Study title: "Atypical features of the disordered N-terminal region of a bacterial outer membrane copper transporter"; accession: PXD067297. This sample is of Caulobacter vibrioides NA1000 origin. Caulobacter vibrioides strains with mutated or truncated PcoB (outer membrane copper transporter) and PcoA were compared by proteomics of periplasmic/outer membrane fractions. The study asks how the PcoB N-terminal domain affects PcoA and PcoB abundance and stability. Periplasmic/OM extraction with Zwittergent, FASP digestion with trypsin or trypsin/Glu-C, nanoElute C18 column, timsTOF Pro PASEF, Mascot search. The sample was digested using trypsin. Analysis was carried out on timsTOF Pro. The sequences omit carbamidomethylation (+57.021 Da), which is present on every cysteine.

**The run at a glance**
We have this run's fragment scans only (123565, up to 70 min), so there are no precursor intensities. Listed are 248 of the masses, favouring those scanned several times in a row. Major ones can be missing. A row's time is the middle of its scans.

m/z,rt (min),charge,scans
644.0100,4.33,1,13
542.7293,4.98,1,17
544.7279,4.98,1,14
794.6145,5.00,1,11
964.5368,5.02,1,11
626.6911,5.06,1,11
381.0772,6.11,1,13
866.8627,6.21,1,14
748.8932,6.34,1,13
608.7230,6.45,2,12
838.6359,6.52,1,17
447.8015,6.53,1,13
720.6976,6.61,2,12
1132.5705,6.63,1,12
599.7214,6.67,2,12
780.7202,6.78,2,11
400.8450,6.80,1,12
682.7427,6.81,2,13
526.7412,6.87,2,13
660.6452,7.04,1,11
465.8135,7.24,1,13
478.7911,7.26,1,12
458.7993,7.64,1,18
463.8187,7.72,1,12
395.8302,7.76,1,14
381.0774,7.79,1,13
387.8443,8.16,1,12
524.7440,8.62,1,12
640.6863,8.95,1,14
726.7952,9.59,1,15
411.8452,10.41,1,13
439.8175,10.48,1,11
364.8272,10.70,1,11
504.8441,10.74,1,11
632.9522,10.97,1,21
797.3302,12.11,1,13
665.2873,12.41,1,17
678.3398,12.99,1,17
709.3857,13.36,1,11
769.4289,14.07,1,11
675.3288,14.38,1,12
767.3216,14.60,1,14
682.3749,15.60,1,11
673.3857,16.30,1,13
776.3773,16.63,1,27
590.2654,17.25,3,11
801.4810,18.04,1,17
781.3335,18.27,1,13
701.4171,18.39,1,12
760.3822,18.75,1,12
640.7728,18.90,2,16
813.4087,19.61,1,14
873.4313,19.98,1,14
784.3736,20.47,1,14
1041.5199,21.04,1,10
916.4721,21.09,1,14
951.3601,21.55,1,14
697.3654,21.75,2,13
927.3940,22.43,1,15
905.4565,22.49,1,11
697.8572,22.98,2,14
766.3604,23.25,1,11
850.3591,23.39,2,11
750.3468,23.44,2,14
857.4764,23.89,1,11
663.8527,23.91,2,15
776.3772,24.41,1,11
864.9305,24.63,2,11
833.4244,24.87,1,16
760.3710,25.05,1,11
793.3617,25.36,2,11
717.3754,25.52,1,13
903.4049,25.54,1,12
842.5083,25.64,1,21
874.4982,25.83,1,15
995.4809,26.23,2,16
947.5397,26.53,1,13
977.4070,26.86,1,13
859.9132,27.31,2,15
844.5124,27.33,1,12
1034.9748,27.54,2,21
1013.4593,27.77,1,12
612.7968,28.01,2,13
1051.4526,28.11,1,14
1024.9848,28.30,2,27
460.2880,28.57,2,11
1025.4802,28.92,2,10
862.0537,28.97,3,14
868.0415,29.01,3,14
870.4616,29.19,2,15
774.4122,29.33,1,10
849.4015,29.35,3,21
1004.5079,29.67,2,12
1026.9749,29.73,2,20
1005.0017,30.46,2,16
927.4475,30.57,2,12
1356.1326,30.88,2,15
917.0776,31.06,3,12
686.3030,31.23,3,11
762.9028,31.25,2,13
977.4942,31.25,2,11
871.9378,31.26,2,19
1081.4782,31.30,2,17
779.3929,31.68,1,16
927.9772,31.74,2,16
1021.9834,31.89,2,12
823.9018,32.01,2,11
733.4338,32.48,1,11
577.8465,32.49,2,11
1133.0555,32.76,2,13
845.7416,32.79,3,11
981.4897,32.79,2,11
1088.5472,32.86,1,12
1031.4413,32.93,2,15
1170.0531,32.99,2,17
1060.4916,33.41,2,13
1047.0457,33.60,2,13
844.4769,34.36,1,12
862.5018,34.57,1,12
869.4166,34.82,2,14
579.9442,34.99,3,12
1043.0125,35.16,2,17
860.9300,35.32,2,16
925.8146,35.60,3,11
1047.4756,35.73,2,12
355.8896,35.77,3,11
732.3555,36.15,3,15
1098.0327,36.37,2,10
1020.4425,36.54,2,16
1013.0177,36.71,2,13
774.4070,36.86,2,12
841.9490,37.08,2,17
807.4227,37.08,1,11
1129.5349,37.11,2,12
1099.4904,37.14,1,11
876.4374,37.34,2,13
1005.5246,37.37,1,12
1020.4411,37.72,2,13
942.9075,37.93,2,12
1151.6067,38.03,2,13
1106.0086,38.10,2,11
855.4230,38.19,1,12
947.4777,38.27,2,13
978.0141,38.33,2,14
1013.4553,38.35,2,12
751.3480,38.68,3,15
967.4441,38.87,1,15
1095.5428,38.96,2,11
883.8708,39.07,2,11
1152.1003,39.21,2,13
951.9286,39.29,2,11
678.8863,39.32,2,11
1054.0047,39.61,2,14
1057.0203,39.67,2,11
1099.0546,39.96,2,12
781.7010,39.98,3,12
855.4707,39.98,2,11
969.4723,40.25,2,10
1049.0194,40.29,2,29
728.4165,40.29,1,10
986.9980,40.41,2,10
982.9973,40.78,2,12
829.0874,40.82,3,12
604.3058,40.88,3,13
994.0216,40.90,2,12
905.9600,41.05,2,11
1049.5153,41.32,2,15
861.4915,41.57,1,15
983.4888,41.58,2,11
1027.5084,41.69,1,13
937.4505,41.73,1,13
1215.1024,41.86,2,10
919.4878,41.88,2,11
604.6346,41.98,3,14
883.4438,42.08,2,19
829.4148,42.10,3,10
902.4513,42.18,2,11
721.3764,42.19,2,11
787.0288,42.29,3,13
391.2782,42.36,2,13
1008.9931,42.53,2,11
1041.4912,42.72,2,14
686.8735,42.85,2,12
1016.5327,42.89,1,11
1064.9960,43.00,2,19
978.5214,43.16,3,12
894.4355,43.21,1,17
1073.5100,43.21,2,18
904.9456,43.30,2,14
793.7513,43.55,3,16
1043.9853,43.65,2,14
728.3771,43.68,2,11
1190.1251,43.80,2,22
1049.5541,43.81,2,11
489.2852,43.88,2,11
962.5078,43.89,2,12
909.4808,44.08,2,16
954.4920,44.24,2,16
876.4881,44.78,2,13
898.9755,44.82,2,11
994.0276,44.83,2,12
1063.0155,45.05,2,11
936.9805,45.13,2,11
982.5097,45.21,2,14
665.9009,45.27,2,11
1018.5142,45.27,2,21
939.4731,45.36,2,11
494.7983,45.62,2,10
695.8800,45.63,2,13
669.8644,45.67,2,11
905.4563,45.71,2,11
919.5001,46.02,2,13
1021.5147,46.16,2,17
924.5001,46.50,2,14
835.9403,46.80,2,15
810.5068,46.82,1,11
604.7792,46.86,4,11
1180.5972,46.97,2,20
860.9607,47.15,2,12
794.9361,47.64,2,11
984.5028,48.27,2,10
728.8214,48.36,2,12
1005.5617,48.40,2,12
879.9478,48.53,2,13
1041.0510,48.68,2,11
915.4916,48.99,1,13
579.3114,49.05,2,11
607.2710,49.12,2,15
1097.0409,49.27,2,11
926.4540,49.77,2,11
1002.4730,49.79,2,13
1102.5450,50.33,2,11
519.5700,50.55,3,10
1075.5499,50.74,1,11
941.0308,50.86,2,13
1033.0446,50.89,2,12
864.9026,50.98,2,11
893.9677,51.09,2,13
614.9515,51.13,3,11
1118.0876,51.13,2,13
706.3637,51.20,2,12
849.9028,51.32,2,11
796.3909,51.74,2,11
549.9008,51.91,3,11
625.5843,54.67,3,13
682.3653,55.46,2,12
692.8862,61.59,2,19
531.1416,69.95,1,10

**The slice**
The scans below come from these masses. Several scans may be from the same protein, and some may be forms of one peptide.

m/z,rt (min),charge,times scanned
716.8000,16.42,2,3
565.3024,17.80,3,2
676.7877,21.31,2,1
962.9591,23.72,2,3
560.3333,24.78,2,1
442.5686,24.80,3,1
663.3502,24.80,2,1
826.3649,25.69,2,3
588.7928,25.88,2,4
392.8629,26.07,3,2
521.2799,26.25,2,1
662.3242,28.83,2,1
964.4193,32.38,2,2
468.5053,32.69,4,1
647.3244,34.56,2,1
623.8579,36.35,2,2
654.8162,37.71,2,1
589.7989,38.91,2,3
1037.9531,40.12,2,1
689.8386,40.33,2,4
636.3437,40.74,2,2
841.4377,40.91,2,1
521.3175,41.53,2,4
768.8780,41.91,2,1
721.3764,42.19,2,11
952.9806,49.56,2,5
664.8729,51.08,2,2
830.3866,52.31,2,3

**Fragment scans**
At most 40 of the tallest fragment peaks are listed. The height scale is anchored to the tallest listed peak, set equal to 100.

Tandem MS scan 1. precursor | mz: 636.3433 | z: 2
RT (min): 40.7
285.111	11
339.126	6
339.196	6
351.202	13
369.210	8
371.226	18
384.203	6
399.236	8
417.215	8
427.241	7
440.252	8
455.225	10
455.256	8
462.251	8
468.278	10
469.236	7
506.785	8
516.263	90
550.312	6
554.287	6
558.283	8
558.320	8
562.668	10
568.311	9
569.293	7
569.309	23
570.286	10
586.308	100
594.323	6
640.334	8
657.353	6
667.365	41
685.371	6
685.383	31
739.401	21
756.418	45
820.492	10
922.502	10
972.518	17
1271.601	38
Peak labels: 371.226 = internal-SLAV, 469.236 = b5-H2O, 516.263 = y5, 568.311 = b6-H2O, 569.293 = b6-NH3, 667.365 = b7-H2O, 685.383 = b7, 739.401 = b8-NH3, 756.418 = b8, 922.502 = b10-H2O
What it could be:
  NTSLAVVAPSIAE: 60%
  none of these: 40%
Source protein: TolQ protein (tolQ, A0A0H3CBC4), if the peptide is right

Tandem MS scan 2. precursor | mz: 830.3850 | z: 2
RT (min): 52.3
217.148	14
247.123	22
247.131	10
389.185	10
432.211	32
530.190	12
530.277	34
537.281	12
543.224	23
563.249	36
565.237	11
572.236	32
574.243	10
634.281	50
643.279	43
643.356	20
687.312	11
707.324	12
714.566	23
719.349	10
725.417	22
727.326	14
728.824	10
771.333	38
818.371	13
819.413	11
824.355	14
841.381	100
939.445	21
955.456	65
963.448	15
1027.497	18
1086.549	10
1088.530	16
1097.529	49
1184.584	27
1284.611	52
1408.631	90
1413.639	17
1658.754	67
Peak labels: 247.131 = y2, 432.211 = y4, 543.224 = internal-PDMAQ, 563.249 = y5, 572.236 = b5, 634.281 = y6, 643.279 = b6, 687.312 = y7-H2O, 771.333 = b7, 824.355 = b8-H2O, 955.456 = b9, 1088.530 = y11, 1097.529 = b11, 1413.639 = b14
What it could be:
  LDPDMAQAIAAMGQVE: 99%
Source protein: N-formimino-L-glutamate deiminase (CCNA_01012, A0A0H3C6Y1)

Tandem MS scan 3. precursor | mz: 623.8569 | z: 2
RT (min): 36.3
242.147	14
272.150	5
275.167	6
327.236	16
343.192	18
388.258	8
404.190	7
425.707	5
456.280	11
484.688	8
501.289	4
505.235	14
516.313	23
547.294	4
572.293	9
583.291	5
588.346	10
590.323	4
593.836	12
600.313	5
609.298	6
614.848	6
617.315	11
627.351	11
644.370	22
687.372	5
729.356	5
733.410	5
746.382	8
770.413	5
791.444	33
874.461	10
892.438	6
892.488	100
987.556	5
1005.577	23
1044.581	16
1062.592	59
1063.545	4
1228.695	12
Peak labels: 242.147 = b3, 275.167 = y2, 388.258 = y3, 404.190 = internal-FQQ, 456.280 = b5, 516.313 = y4, 588.346 = y10²⁺, 614.848 = p-H2O²⁺, 627.351 = y5-NH3, 644.370 = y5, 791.444 = y6, 874.461 = y7-H2O, 892.488 = y7, 987.556 = y8-H2O, 1005.577 = y8, 1044.581 = y9-H2O, 1062.592 = y9
What it could be:
  ALGITFQQIQK: 99%
Source protein: Xre-family transcriptional regulator (CCNA_02415, A0A0H3C9Q5)

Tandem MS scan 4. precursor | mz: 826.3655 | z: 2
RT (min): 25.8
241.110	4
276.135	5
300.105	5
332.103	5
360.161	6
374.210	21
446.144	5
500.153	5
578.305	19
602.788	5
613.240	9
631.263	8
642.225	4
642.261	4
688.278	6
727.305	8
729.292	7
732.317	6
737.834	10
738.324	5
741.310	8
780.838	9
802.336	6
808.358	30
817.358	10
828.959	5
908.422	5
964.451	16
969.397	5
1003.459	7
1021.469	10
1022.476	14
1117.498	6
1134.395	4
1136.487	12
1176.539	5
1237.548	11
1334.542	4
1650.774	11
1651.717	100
Peak labels: 276.135 = internal-GFA, 374.210 = y3, 578.305 = y5, 613.240 = b6-H2O, 631.263 = b6, 688.278 = b7, 741.310 = y14²⁺, 808.358 = y7, 817.358 = p-H2O²⁺, 964.451 = y9, 1003.459 = y10-H2O, 1021.469 = y10, 1136.487 = y11, 1237.548 = y12, 1651.717 = p
What it could be:
  GLEDTDGGVDDGFAQR: 99%
Source protein: Xre-family transcriptional regulator (CCNA_02415, A0A0H3C9Q5)

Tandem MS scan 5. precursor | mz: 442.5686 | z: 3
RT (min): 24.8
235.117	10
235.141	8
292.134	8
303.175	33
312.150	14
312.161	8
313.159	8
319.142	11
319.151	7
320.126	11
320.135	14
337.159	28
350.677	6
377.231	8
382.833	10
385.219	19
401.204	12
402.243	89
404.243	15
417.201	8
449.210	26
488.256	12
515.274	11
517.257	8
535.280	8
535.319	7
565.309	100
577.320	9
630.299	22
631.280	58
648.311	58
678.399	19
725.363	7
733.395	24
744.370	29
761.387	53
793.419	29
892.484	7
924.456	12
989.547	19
Peak labels: 235.117 = internal-HP, 303.175 = y3, 319.151 = b3-H2O, 320.135 = b3-NH3, 337.159 = b3, 385.219 = y4-NH3, 402.243 = y4, 449.210 = internal-HPVD, 515.274 = b5-H2O, 565.309 = y5, 630.299 = b6-H2O, 631.280 = b6-NH3, 648.311 = b6, 678.399 = y6, 733.395 = a7, 744.370 = b7-NH3, 761.387 = b7, 793.419 = y7, 892.484 = y8, 924.456 = b8, 989.547 = y9
What it could be:
  QAHPVDLYVGAR: 99%
Source protein: Xre-family transcriptional regulator (CCNA_02415, A0A0H3C9Q5)

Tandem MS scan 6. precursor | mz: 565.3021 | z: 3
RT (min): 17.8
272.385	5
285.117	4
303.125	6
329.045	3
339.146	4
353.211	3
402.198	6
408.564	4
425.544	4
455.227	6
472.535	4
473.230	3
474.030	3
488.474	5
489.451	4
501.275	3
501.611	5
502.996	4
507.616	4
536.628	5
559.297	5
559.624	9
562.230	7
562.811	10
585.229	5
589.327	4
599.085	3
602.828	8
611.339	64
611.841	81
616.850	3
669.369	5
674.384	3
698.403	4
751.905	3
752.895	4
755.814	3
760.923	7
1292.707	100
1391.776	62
Peak labels: 285.117 = b3-H2O, 402.198 = b4, 455.227 = b5-H2O, 473.230 = b5, 559.297 = p-H2O³⁺, 559.624 = p-NH3³⁺, 562.811 = y10²⁺, 602.828 = y11-NH3²⁺, 611.339 = y11²⁺, 611.841 = y11²⁺ iso1, 669.369 = y6, 751.905 = y14-NH3²⁺, 1292.707 = y12, 1391.776 = y13
What it could be:
  SSQVAPPTTRPTPQAR: 90%
Source protein: Pilus assembly ATPase CpaE (cpaE, A0A0H3CAK9)

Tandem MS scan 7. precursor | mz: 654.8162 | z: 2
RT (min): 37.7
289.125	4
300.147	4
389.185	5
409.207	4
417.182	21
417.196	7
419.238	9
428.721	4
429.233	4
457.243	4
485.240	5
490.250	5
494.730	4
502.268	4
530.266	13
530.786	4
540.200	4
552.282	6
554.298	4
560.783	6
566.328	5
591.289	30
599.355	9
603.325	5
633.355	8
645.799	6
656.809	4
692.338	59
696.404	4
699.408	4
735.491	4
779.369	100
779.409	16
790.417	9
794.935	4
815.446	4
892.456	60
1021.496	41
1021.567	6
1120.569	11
Peak labels: 389.185 = a4, 417.182 = b4, 419.238 = y3, 429.233 = internal-VQ(deam)LS, 502.268 = a5, 530.266 = b5, 552.282 = y10-NH3²⁺, 560.783 = y10²⁺, 591.289 = y5, 692.338 = y6, 779.369 = y7, 892.456 = y8, 1021.496 = y9, 1120.569 = y10
What it could be:
  GMVQ(deam)LSTGDMLR: 99%
Source protein: Adenylate kinase (adk, B8H4F5)

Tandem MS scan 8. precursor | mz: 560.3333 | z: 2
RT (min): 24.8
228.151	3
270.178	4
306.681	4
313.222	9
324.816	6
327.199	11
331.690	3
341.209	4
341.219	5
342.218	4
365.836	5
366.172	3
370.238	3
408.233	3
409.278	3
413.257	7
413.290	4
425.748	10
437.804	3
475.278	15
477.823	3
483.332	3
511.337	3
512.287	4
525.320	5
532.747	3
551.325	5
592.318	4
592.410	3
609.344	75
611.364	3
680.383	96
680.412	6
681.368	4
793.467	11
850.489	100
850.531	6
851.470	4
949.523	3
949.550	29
Peak labels: 270.178 = b3, 327.199 = b4, 331.690 = y6-H2O²⁺, 425.748 = y8²⁺, 475.278 = y9²⁺, 512.287 = y4, 551.325 = p-H2O²⁺, 592.318 = y5-NH3, 609.344 = y5, 680.383 = y6, 793.467 = y7, 850.489 = y8, 949.550 = y9
What it could be:
  AVVGIAPHSLR: 99%
Source protein: N-formimino-L-glutamate deiminase (CCNA_01012, A0A0H3C6Y1)

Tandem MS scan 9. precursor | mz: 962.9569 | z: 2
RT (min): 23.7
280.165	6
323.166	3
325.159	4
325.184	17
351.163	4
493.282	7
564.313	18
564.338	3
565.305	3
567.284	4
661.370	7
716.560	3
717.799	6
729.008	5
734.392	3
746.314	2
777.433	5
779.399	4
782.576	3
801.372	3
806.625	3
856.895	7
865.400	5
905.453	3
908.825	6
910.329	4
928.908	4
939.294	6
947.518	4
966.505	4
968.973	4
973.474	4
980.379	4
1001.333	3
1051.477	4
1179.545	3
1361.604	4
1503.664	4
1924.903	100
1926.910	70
Peak labels: 325.184 = b3, 493.282 = b5, 564.313 = b6, 661.370 = b7, 980.379 = y8, 1361.604 = y13, 1503.664 = y15, 1924.903 = p
What it could be:
  PVQPAAPAAAAPDYDEGER: 60%
  none of these: 40%
Source protein: Pilus assembly ATPase CpaE (cpaE, A0A0H3CAK9), if the peptide is right

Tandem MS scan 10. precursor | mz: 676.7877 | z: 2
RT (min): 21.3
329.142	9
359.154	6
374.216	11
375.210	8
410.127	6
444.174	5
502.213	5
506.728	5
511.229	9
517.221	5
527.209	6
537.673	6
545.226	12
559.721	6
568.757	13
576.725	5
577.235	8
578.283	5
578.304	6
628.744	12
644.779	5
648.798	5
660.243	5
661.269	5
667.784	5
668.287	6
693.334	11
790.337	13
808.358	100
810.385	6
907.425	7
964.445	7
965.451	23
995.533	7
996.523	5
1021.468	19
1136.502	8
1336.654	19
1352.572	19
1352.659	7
Relative to scan 4, the neutral mass is about 299.16 Da lighter. Shared peaks include that scan's y3, y5, y7, y9, y10 and y11.
Peak labels: 329.142 = internal-DGGV, 374.216 = y3, 511.229 = y10²⁺, 527.209 = b6-H2O, 545.226 = b6, 568.757 = y11²⁺, 578.304 = y5, 660.243 = b7, 667.784 = p-H2O²⁺, 668.287 = p-NH3²⁺, 693.334 = y6, 790.337 = y7-H2O, 808.358 = y7, 907.425 = y8, 964.445 = y9, 1021.468 = y10, 1136.502 = y11, 1352.572 = p
What it could be:
  DTDGGVDDGFAQR: 99%
Source protein: Xre-family transcriptional regulator (CCNA_02415, A0A0H3C9Q5)

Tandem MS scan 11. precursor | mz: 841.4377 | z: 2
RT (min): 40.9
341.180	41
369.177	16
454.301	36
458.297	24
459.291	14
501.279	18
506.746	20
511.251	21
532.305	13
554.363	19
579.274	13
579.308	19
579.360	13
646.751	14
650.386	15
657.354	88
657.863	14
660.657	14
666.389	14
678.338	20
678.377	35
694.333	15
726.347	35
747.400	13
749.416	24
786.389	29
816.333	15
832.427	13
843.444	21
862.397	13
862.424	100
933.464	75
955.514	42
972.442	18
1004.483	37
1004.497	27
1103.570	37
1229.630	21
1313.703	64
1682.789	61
Peak labels: 341.180 = a4, 369.177 = b4, 579.308 = b6, 650.386 = a7, 657.354 = y12²⁺, 678.377 = b7, 694.333 = y5, 749.416 = b8, 832.427 = p-H2O²⁺, 862.424 = y7, 933.464 = y8, 1004.497 = y9, 1103.570 = y10, 1313.703 = y12
What it could be:
  DGPVPLVAAPAPCVYR: 90%
Source protein: Transcriptional regulator CztR (cztR, A0A0H3CDL3)

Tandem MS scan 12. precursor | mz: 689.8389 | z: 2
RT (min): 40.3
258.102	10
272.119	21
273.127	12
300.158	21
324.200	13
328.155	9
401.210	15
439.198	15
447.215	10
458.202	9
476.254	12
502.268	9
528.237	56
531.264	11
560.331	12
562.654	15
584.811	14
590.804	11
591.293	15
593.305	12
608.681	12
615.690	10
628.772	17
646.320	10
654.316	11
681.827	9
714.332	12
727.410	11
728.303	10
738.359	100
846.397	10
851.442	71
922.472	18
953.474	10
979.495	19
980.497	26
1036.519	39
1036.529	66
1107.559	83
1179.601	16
Peak labels: 272.119 = b3, 439.198 = b6-H2O, 476.254 = y4, 528.237 = b7, 591.293 = y5, 654.316 = y13²⁺, 738.359 = y6, 851.442 = y7, 922.472 = y8, 979.495 = y9, 1036.519 = y10, 1107.559 = y11
What it could be:
  AEAAGGAIFDGFPR: 99%
Source protein: Adenylate kinase (adk, B8H4F5)

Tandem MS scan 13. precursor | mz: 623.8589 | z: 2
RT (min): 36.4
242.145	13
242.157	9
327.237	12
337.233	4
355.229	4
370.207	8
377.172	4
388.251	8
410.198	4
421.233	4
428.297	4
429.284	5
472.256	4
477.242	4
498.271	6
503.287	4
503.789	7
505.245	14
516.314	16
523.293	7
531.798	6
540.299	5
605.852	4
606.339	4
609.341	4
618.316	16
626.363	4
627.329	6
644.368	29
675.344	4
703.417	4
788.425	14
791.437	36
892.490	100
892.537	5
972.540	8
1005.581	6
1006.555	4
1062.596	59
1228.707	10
Same precursor as scan 3 and at about the same time. Shared peaks include scan 3's b3, y3, y4, y5, y6, y7, y8 and y9.
Peak labels: 242.145 = b3, 327.237 = a4, 355.229 = b4, 370.207 = internal-QQI, 388.251 = y3, 503.287 = y8²⁺, 516.314 = y4, 523.293 = y9-NH3²⁺, 531.798 = y9²⁺, 644.368 = y5, 791.437 = y6, 892.490 = y7, 972.540 = b9, 1005.581 = y8, 1062.596 = y9
What it could be:
  ALGITFQQIQK: 99%
Source protein: Xre-family transcriptional regulator (CCNA_02415, A0A0H3C9Q5)

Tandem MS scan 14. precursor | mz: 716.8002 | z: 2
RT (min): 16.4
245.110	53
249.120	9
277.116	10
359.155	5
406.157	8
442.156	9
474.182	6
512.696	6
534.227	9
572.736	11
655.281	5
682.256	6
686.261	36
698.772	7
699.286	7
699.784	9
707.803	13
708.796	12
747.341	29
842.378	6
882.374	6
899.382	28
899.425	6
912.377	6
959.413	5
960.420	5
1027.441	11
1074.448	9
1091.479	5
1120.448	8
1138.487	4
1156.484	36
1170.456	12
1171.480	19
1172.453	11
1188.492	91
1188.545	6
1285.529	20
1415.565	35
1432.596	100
Peak labels: 245.110 = y2, 249.120 = a2, 277.116 = b2, 359.155 = y3, 406.157 = b3, 442.156 = internal-PDDN, 474.182 = y4, 534.227 = b4, 686.261 = y6, 707.803 = p-H2O²⁺, 747.341 = b6, 842.378 = y7, 899.382 = y8, 959.413 = b8, 960.420 = b8 iso1, 1027.441 = y9, 1074.448 = b9, 1138.487 = y10-H2O, 1156.484 = y10, 1171.480 = b10-NH3, 1188.492 = b10, 1285.529 = b11, 1432.596 = p
What it could be:
  FEEQGRPDDNPE: 99%
Source protein: Adenylate kinase (adk, B8H4F5)

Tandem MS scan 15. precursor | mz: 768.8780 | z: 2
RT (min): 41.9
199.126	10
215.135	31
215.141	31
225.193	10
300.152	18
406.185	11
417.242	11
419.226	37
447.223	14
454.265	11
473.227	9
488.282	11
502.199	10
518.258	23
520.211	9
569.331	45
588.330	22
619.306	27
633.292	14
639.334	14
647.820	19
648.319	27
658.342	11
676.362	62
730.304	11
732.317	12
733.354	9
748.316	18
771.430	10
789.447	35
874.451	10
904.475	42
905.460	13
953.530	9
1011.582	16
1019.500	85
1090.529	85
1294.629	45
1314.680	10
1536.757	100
Peak labels: 215.141 = a2, 300.152 = b3, 417.242 = y3, 419.226 = a4, 447.223 = b4, 488.282 = y4, 518.258 = b5, 619.306 = y11²⁺, 633.292 = b6, 647.820 = y12²⁺, 648.319 = y12²⁺ iso1, 676.362 = y6, 730.304 = b7-H2O, 748.316 = b7, 771.430 = y7-H2O, 789.447 = y7, 904.475 = y8, 1019.500 = y9, 1090.529 = y10, 1294.629 = y12, 1536.757 = p
What it could be:
  LEGFADDLSTAIQ(deam)R: 95%
Source protein: TolQ protein (tolQ, A0A0H3CBC4)

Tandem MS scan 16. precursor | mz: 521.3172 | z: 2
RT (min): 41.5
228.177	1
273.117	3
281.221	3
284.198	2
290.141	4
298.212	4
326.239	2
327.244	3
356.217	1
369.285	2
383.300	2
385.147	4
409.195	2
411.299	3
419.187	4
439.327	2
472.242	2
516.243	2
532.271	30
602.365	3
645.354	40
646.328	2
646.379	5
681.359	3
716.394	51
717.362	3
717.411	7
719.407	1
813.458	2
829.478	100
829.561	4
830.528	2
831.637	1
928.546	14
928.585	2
Peak labels: 273.117 = y2-NH3, 284.198 = internal-VIA, 290.141 = y2, 298.212 = internal-IAL, 326.239 = b3, 356.217 = internal-LIE, 419.187 = y3, 532.271 = y4, 645.354 = y5, 716.394 = y6, 829.478 = y7, 928.546 = y8
What it could be:
  IVIALIEDR: 99%
Source protein: Adenylate kinase (adk, B8H4F5)

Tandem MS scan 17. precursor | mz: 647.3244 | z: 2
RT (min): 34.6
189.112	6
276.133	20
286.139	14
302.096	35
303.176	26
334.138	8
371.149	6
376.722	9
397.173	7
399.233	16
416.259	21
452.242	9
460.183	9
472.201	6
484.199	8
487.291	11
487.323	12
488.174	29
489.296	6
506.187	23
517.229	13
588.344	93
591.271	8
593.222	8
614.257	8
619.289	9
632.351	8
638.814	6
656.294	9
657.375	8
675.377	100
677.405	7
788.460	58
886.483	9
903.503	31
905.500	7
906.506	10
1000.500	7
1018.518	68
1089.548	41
Peak labels: 276.133 = b3, 302.096 = internal-ADD, 303.176 = y2, 334.138 = internal-FAD, 399.233 = y3-NH3, 416.259 = y3, 452.242 = y8²⁺, 487.291 = y4, 488.174 = b5-H2O, 506.187 = b5, 588.344 = y5, 638.814 = p-NH3²⁺, 675.377 = y6, 788.460 = y7, 1000.500 = y9-H2O, 1018.518 = y9, 1089.548 = y10
What it could be:
  GFADDLSTAIQR: 99%
Source protein: TolQ protein (tolQ, A0A0H3CBC4)

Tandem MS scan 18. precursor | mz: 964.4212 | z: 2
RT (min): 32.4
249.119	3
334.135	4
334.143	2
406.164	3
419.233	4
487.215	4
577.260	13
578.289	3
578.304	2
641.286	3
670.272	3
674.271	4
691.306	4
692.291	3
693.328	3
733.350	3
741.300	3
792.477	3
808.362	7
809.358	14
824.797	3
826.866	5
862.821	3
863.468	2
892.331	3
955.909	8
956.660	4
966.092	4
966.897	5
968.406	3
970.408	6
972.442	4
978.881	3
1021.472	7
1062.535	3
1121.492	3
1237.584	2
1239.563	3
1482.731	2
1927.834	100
Relative to scan 4, the neutral mass is about 276.11 Da heavier. The peaks in common include scan 4's y5, y7, y10 and y14²⁺.
Peak labels: 249.119 = a2, 334.143 = b3, 578.304 = y5, 691.306 = b6, 693.328 = y6, 741.300 = y14²⁺, 808.362 = y7, 955.909 = p-NH3²⁺, 1021.472 = y10, 1927.834 = p
What it could be:
  FEGLEDTDGGVDDGFAQR: 90%
Source protein: Xre-family transcriptional regulator (CCNA_02415, A0A0H3C9Q5)

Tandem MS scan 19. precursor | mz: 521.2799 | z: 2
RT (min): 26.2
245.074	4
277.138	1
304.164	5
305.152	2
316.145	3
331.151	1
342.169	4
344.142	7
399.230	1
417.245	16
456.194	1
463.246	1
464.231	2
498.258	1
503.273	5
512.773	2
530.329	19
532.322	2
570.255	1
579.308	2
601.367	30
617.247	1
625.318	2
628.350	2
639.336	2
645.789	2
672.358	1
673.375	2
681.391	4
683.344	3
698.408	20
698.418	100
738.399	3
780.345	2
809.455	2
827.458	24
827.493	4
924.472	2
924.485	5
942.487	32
Peak labels: 245.074 = internal-DE, 304.164 = y2, 344.142 = b3, 399.230 = y3-H2O, 417.245 = y3, 512.773 = p-NH3²⁺, 530.329 = y4, 601.367 = y5, 625.318 = b6, 681.391 = y6-NH3, 698.418 = y6, 738.399 = b7, 809.455 = y7-H2O, 827.458 = y7, 924.485 = y8-H2O, 942.487 = y8
What it could be:
  VDEPALIER: 99%
Source protein: Adenylate kinase (adk, B8H4F5)

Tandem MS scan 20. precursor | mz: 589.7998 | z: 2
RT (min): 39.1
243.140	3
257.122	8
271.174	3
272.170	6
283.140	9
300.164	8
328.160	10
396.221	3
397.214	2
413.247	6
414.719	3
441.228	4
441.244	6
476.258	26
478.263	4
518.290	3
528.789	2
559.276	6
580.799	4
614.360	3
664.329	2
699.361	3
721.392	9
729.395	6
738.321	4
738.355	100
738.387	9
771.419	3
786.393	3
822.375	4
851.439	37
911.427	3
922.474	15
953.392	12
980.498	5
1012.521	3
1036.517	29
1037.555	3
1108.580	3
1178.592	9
Compared with scan 12, this peptide measures about 200.08 Da lighter. Shared peaks include scan 12's y4, y6, y7, y8 and y10. Moved by the same mass: that scan's b7 to 328.160 (b5 here).
Peak labels: 257.122 = b4, 272.170 = y2, 300.164 = a5, 328.160 = b5, 413.247 = a6, 441.244 = b6, 476.258 = y4, 580.799 = p-H2O²⁺, 738.355 = y6, 851.439 = y7, 922.474 = y8, 1036.517 = y10, 1178.592 = p
What it could be:
  AAGGAIFDGFPR: 99%
Source protein: Adenylate kinase (adk, B8H4F5)

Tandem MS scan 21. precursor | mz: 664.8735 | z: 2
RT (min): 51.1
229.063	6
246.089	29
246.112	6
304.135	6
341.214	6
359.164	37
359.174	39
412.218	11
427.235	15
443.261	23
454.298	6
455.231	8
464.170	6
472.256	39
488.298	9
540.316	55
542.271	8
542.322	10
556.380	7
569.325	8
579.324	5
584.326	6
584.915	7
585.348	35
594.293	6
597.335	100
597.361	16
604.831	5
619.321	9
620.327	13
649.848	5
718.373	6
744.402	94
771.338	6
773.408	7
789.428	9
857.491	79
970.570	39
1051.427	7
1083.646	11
Peak labels: 229.063 = b2-NH3, 246.089 = b2, 359.174 = b3, 443.261 = y5, 454.298 = internal-NLIL, 455.231 = b4-NH3, 472.256 = b4, 540.316 = y6, 542.322 = y11²⁺, 585.348 = b5, 597.335 = y7, 744.402 = y8, 789.428 = b7, 857.491 = y9, 970.570 = y10, 1083.646 = y11
What it could be:
  MNLILFGPPAAGK: 99%
Source protein: Adenylate kinase (adk, B8H4F5)

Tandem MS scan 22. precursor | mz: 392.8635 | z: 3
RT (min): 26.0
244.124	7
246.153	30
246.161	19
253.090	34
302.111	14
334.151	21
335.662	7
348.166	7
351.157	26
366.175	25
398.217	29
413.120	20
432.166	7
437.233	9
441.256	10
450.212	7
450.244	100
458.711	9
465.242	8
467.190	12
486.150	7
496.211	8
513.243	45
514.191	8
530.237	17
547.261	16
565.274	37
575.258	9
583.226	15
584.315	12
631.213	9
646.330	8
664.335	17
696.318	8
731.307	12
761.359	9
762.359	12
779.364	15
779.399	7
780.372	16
Peak labels: 246.153 = y2, 253.090 = internal-HD, 366.175 = internal-IHD, 398.217 = b3, 450.244 = y4, 458.711 = y8²⁺, 465.242 = internal-IHDV, 513.243 = b4, 547.261 = y5-H2O, 565.274 = y5, 646.330 = y6-H2O, 664.335 = y6, 761.359 = y7-H2O, 779.364 = y7
What it could be:
  FIHDVDGFAR: 99%
Source protein: N-formimino-L-glutamate deiminase (CCNA_01012, A0A0H3C6Y1)

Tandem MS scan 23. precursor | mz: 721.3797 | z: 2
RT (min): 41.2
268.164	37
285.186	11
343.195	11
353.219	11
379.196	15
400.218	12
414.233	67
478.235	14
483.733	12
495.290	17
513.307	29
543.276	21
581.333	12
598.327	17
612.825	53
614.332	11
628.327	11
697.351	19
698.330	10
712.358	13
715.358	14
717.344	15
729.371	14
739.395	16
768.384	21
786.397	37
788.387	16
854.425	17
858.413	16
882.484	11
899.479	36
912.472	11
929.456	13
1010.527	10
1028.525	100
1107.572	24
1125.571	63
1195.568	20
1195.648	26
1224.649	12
Peak labels: 268.164 = internal-PVA, 343.195 = internal-AASI, 400.218 = b5, 414.233 = y5, 495.290 = b6-H2O, 513.307 = b6, 543.276 = y6, 628.327 = b7, 697.351 = b8-H2O, 715.358 = b8, 768.384 = b9-H2O, 786.397 = b9, 899.479 = b10, 929.456 = y10, 1028.525 = b11, 1107.572 = b12-H2O, 1125.571 = b12, 1224.649 = b13
What it could be:
  AVAASIDSALEPVAAG: 99%
Source protein: Adenylate kinase (adk, B8H4F5)

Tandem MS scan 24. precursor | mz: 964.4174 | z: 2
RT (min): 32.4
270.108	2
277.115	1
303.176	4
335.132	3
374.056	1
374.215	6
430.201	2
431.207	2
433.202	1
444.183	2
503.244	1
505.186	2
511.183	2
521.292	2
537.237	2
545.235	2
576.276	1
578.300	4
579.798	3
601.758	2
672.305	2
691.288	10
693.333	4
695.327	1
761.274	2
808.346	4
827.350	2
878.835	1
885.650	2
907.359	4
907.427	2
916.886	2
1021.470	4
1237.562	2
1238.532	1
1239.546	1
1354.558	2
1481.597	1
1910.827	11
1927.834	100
The same precursor as scan 18 and at about the same time. Shared peaks include that scan's y5, y6, y7 and y10.
Peak labels: 277.115 = b2, 303.176 = y2, 374.215 = y3, 521.292 = y4, 576.276 = b5, 578.300 = y5, 691.288 = b6, 693.333 = y6, 808.346 = y7, 907.359 = b8, 907.427 = y8, 1021.470 = y10, 1237.562 = y12, 1481.597 = y14, 1927.834 = p
What it could be:
  FEGLEDTDGGVDDGFAQR: 99%
Source protein: Xre-family transcriptional regulator (CCNA_02415, A0A0H3C9Q5)

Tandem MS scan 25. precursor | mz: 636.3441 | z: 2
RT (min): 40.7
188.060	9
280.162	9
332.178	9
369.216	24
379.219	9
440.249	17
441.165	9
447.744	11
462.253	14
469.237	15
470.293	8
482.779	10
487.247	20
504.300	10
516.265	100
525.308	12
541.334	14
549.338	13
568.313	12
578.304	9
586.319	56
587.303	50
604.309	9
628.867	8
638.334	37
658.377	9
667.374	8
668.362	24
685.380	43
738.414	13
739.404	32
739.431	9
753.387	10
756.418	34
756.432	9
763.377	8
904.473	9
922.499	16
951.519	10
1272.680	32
Peak labels: 332.178 = y3, 369.216 = internal-APSI, 469.237 = b5-H2O, 487.247 = b5, 516.265 = y5, 568.313 = b6-H2O, 586.319 = b6, 587.303 = y6, 667.374 = b7-H2O, 668.362 = b7-NH3, 685.380 = b7, 738.414 = b8-H2O, 739.404 = b8-NH3, 756.432 = b8, 922.499 = b10-H2O
What it could be:
  NTSLAVVAPSIAE: 90%
Source protein: TolQ protein (tolQ, A0A0H3CBC4)

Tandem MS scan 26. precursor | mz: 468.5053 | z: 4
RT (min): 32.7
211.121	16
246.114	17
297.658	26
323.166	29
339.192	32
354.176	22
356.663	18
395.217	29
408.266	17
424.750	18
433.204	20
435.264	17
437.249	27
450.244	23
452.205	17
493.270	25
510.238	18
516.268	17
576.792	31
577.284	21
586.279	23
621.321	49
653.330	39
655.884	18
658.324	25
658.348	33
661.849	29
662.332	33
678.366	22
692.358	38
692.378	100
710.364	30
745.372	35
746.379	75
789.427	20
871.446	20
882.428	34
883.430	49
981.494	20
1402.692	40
Peak labels: 433.204 = y7-NH3²⁺, 450.244 = y3, 576.792 = y10²⁺, 653.330 = y12-NH3²⁺, 658.348 = y5, 661.849 = y12²⁺, 710.364 = y13²⁺, 745.372 = y6, 882.428 = y7, 981.494 = y8, 1402.692 = y13-NH3
What it could be:
  LGPALPGLGNVHSHAFQR: 90%
Source protein: N-formimino-L-glutamate deiminase (CCNA_01012, A0A0H3C6Y1)

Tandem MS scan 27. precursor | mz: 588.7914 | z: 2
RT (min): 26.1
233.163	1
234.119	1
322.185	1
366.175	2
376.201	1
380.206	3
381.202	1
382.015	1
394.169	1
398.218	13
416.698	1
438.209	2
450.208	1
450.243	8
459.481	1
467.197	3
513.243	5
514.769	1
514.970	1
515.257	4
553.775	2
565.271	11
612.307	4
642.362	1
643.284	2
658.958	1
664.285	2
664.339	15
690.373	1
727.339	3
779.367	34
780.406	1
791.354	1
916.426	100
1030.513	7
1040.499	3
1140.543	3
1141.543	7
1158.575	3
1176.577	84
The same neutral mass as scan 22, at another charge and at about the same time. Recurring here: scan 22's b3, b4, y4, y5, y6 and y7.
Peak labels: 233.163 = a2, 366.175 = internal-IHD, 376.201 = y3-NH3, 380.206 = b3-H2O, 398.218 = b3, 450.243 = y4, 513.243 = b4, 515.257 = y9²⁺, 565.271 = y5, 612.307 = b5, 664.339 = y6, 727.339 = b6, 779.367 = y7, 916.426 = y8, 1176.577 = p
What it could be:
  FIHDVDGFAR: 99%
Source protein: N-formimino-L-glutamate deiminase (CCNA_01012, A0A0H3C6Y1)

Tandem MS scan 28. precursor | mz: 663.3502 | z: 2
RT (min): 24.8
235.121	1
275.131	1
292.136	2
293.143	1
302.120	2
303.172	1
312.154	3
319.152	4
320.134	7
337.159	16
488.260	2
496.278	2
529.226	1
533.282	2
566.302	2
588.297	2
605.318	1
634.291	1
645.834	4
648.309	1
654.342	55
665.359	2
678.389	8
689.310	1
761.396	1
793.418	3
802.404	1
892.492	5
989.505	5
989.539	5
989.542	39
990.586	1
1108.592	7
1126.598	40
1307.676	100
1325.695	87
The same neutral mass as scan 5, in a different charge state and at about the same time. Recurring here: that scan's b3, b6, b7, y3, y6, y7, y8 and y9.
Peak labels: 235.121 = internal-HP, 303.172 = y3, 312.154 = internal-PVD, 319.152 = b3-H2O, 320.134 = b3-NH3, 337.159 = b3, 533.282 = b5, 648.309 = b6, 654.342 = p-H2O²⁺, 678.389 = y6, 761.396 = b7, 793.418 = y7, 892.492 = y8, 989.542 = y9, 1108.592 = y10-H2O, 1126.598 = y10, 1325.695 = p
What it could be:
  QAHPVDLYVGAR: 99%
Source protein: Xre-family transcriptional regulator (CCNA_02415, A0A0H3C9Q5)

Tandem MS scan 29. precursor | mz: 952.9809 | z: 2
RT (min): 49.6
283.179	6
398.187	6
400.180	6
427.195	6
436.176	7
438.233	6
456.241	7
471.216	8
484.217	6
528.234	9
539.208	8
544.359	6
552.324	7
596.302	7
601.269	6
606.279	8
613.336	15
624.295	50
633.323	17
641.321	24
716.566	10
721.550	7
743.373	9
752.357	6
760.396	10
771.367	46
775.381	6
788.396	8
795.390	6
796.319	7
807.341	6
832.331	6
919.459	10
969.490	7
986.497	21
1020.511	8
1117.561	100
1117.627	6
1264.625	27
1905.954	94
Peak labels: 400.180 = internal-NLGD, 471.216 = b5, 528.234 = b6, 624.295 = b7-NH3, 641.321 = b7, 760.396 = a8, 771.367 = b8-NH3, 775.381 = y15²⁺, 788.396 = b8, 795.390 = y16-NH3²⁺, 919.459 = y9, 986.497 = b10, 1020.511 = y10, 1117.561 = y11, 1264.625 = y12
What it could be:
  ANLGDGIFPTPDYLAAGGR: 90%
Source protein: N-formimino-L-glutamate deiminase (CCNA_01012, A0A0H3C6Y1)

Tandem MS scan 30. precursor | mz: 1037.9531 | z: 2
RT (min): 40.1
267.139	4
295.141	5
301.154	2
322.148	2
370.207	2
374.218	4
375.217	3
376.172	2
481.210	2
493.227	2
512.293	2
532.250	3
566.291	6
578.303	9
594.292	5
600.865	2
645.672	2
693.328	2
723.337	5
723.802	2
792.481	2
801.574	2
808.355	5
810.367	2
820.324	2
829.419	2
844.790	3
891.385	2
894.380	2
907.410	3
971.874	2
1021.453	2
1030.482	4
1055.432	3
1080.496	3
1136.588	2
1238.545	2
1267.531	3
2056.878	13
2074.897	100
Relative to scan 18, this peptide measures about 147.06 Da heavier. Recurring here: scan 18's y5, y6, y7 and y10. Shifted by that mass: that scan's b3 to 481.210 (b4 here).
Peak labels: 295.141 = b2, 374.218 = y3, 481.210 = b4, 566.291 = a5, 578.303 = y5, 594.292 = b5, 693.328 = y6, 723.337 = b6, 808.355 = y7, 907.410 = y8, 1021.453 = y10, 1267.531 = b12, 2074.897 = p
What it could be:
  FFEGLEDTDGGVDDGFAQR: 99%
Source protein: Xre-family transcriptional regulator (CCNA_02415, A0A0H3C9Q5)

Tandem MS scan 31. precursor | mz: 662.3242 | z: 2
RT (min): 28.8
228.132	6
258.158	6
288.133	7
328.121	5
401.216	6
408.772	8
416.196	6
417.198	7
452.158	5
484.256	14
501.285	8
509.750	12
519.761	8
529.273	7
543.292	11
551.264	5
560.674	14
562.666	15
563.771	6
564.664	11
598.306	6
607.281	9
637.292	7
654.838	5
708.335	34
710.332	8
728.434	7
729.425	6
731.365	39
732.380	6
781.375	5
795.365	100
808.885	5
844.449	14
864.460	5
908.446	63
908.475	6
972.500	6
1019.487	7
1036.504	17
Peak labels: 228.132 = internal-VQ, 288.133 = b3, 416.196 = b4, 501.285 = a5, 509.750 = y9-H2O²⁺, 529.273 = b5, 598.306 = b6-H2O, 607.281 = y5, 708.335 = y6, 731.365 = y7-CH4SO, 795.365 = y7, 844.449 = y8-CH4SO, 908.446 = y8, 972.500 = y9-CH4SO, 1019.487 = y9-NH3, 1036.504 = y9
What it could be:
  GMVQLSTGDM(ox)LR: 90%
Source protein: Adenylate kinase (adk, B8H4F5)

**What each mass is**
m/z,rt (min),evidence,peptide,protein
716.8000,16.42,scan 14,FEEQGRPDDNPE,adk
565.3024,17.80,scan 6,SSQVAPPTTRPTPQAR,cpaE
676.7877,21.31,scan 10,DTDGGVDDGFAQR,Xre-family transcriptional regulator (A0A0H3C9Q5)
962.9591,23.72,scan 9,PVQPAAPAAAAPDYDEGER (uncertain),"cpaE, if the peptide is right"
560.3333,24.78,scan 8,AVVGIAPHSLR,N-formimino-L-glutamate deiminase (A0A0H3C6Y1)
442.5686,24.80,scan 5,QAHPVDLYVGAR,Xre-family transcriptional regulator (A0A0H3C9Q5)
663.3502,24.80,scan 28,QAHPVDLYVGAR,Xre-family transcriptional regulator (A0A0H3C9Q5)
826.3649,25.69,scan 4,GLEDTDGGVDDGFAQR,Xre-family transcriptional regulator (A0A0H3C9Q5)
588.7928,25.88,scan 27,FIHDVDGFAR,N-formimino-L-glutamate deiminase (A0A0H3C6Y1)
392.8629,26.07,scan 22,FIHDVDGFAR,N-formimino-L-glutamate deiminase (A0A0H3C6Y1)
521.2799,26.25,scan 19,VDEPALIER,adk
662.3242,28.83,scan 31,GMVQLSTGDM(ox)LR,adk
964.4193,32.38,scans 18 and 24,FEGLEDTDGGVDDGFAQR,Xre-family transcriptional regulator (A0A0H3C9Q5)
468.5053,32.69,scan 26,LGPALPGLGNVHSHAFQR,N-formimino-L-glutamate deiminase (A0A0H3C6Y1)
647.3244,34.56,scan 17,GFADDLSTAIQR,tolQ
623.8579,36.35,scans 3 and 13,ALGITFQQIQK,Xre-family transcriptional regulator (A0A0H3C9Q5)
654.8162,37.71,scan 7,GMVQ(deam)LSTGDMLR,adk
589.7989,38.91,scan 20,AAGGAIFDGFPR,adk
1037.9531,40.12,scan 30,FFEGLEDTDGGVDDGFAQR,Xre-family transcriptional regulator (A0A0H3C9Q5)
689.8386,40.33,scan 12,AEAAGGAIFDGFPR,adk
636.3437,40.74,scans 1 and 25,NTSLAVVAPSIAE,tolQ
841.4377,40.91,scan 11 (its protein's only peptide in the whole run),DGPVPLVAAPAPCVYR,cztR (rests on one peptide)
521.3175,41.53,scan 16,IVIALIEDR,adk
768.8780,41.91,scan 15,LEGFADDLSTAIQ(deam)R,tolQ
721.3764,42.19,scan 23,AVAASIDSALEPVAAG,adk
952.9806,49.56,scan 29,ANLGDGIFPTPDYLAAGGR,N-formimino-L-glutamate deiminase (A0A0H3C6Y1)
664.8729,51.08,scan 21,MNLILFGPPAAGK,adk
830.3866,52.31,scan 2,LDPDMAQAIAAMGQVE,N-formimino-L-glutamate deiminase (A0A0H3C6Y1)

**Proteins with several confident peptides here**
- Scans 2, 8, 22, 26, 27 and 29: 5 peptides of N-formimino-L-glutamate deiminase (CCNA_01012, A0A0H3C6Y1). These scans cover residues 53-70, 100-115, 184-193, 208-218 and 304-322 of its 459 residues.
- Scans 3, 4, 5, 10, 13, 18, 24, 28 and 30: 6 peptides of Xre-family transcriptional regulator (CCNA_02415, A0A0H3C9Q5). These scans cover residues 9-20, 38-48 and 75-93 of its 135 residues.
- Scans 7, 12, 14, 16, 19, 20, 21, 23 and 31: 8 peptides of Adenylate kinase (adk, B8H4F5). These scans cover residues 1-13, 25-36, 63-71, 75-88, 115-123, 128-139 and 176-191 of its 191 residues.
- Scans 15, 17 and 25: 3 peptides of TolQ protein (tolQ, A0A0H3CBC4). These scans cover residues 168-180 and 213-226 of its 232 residues. Scan 1 may belong here too.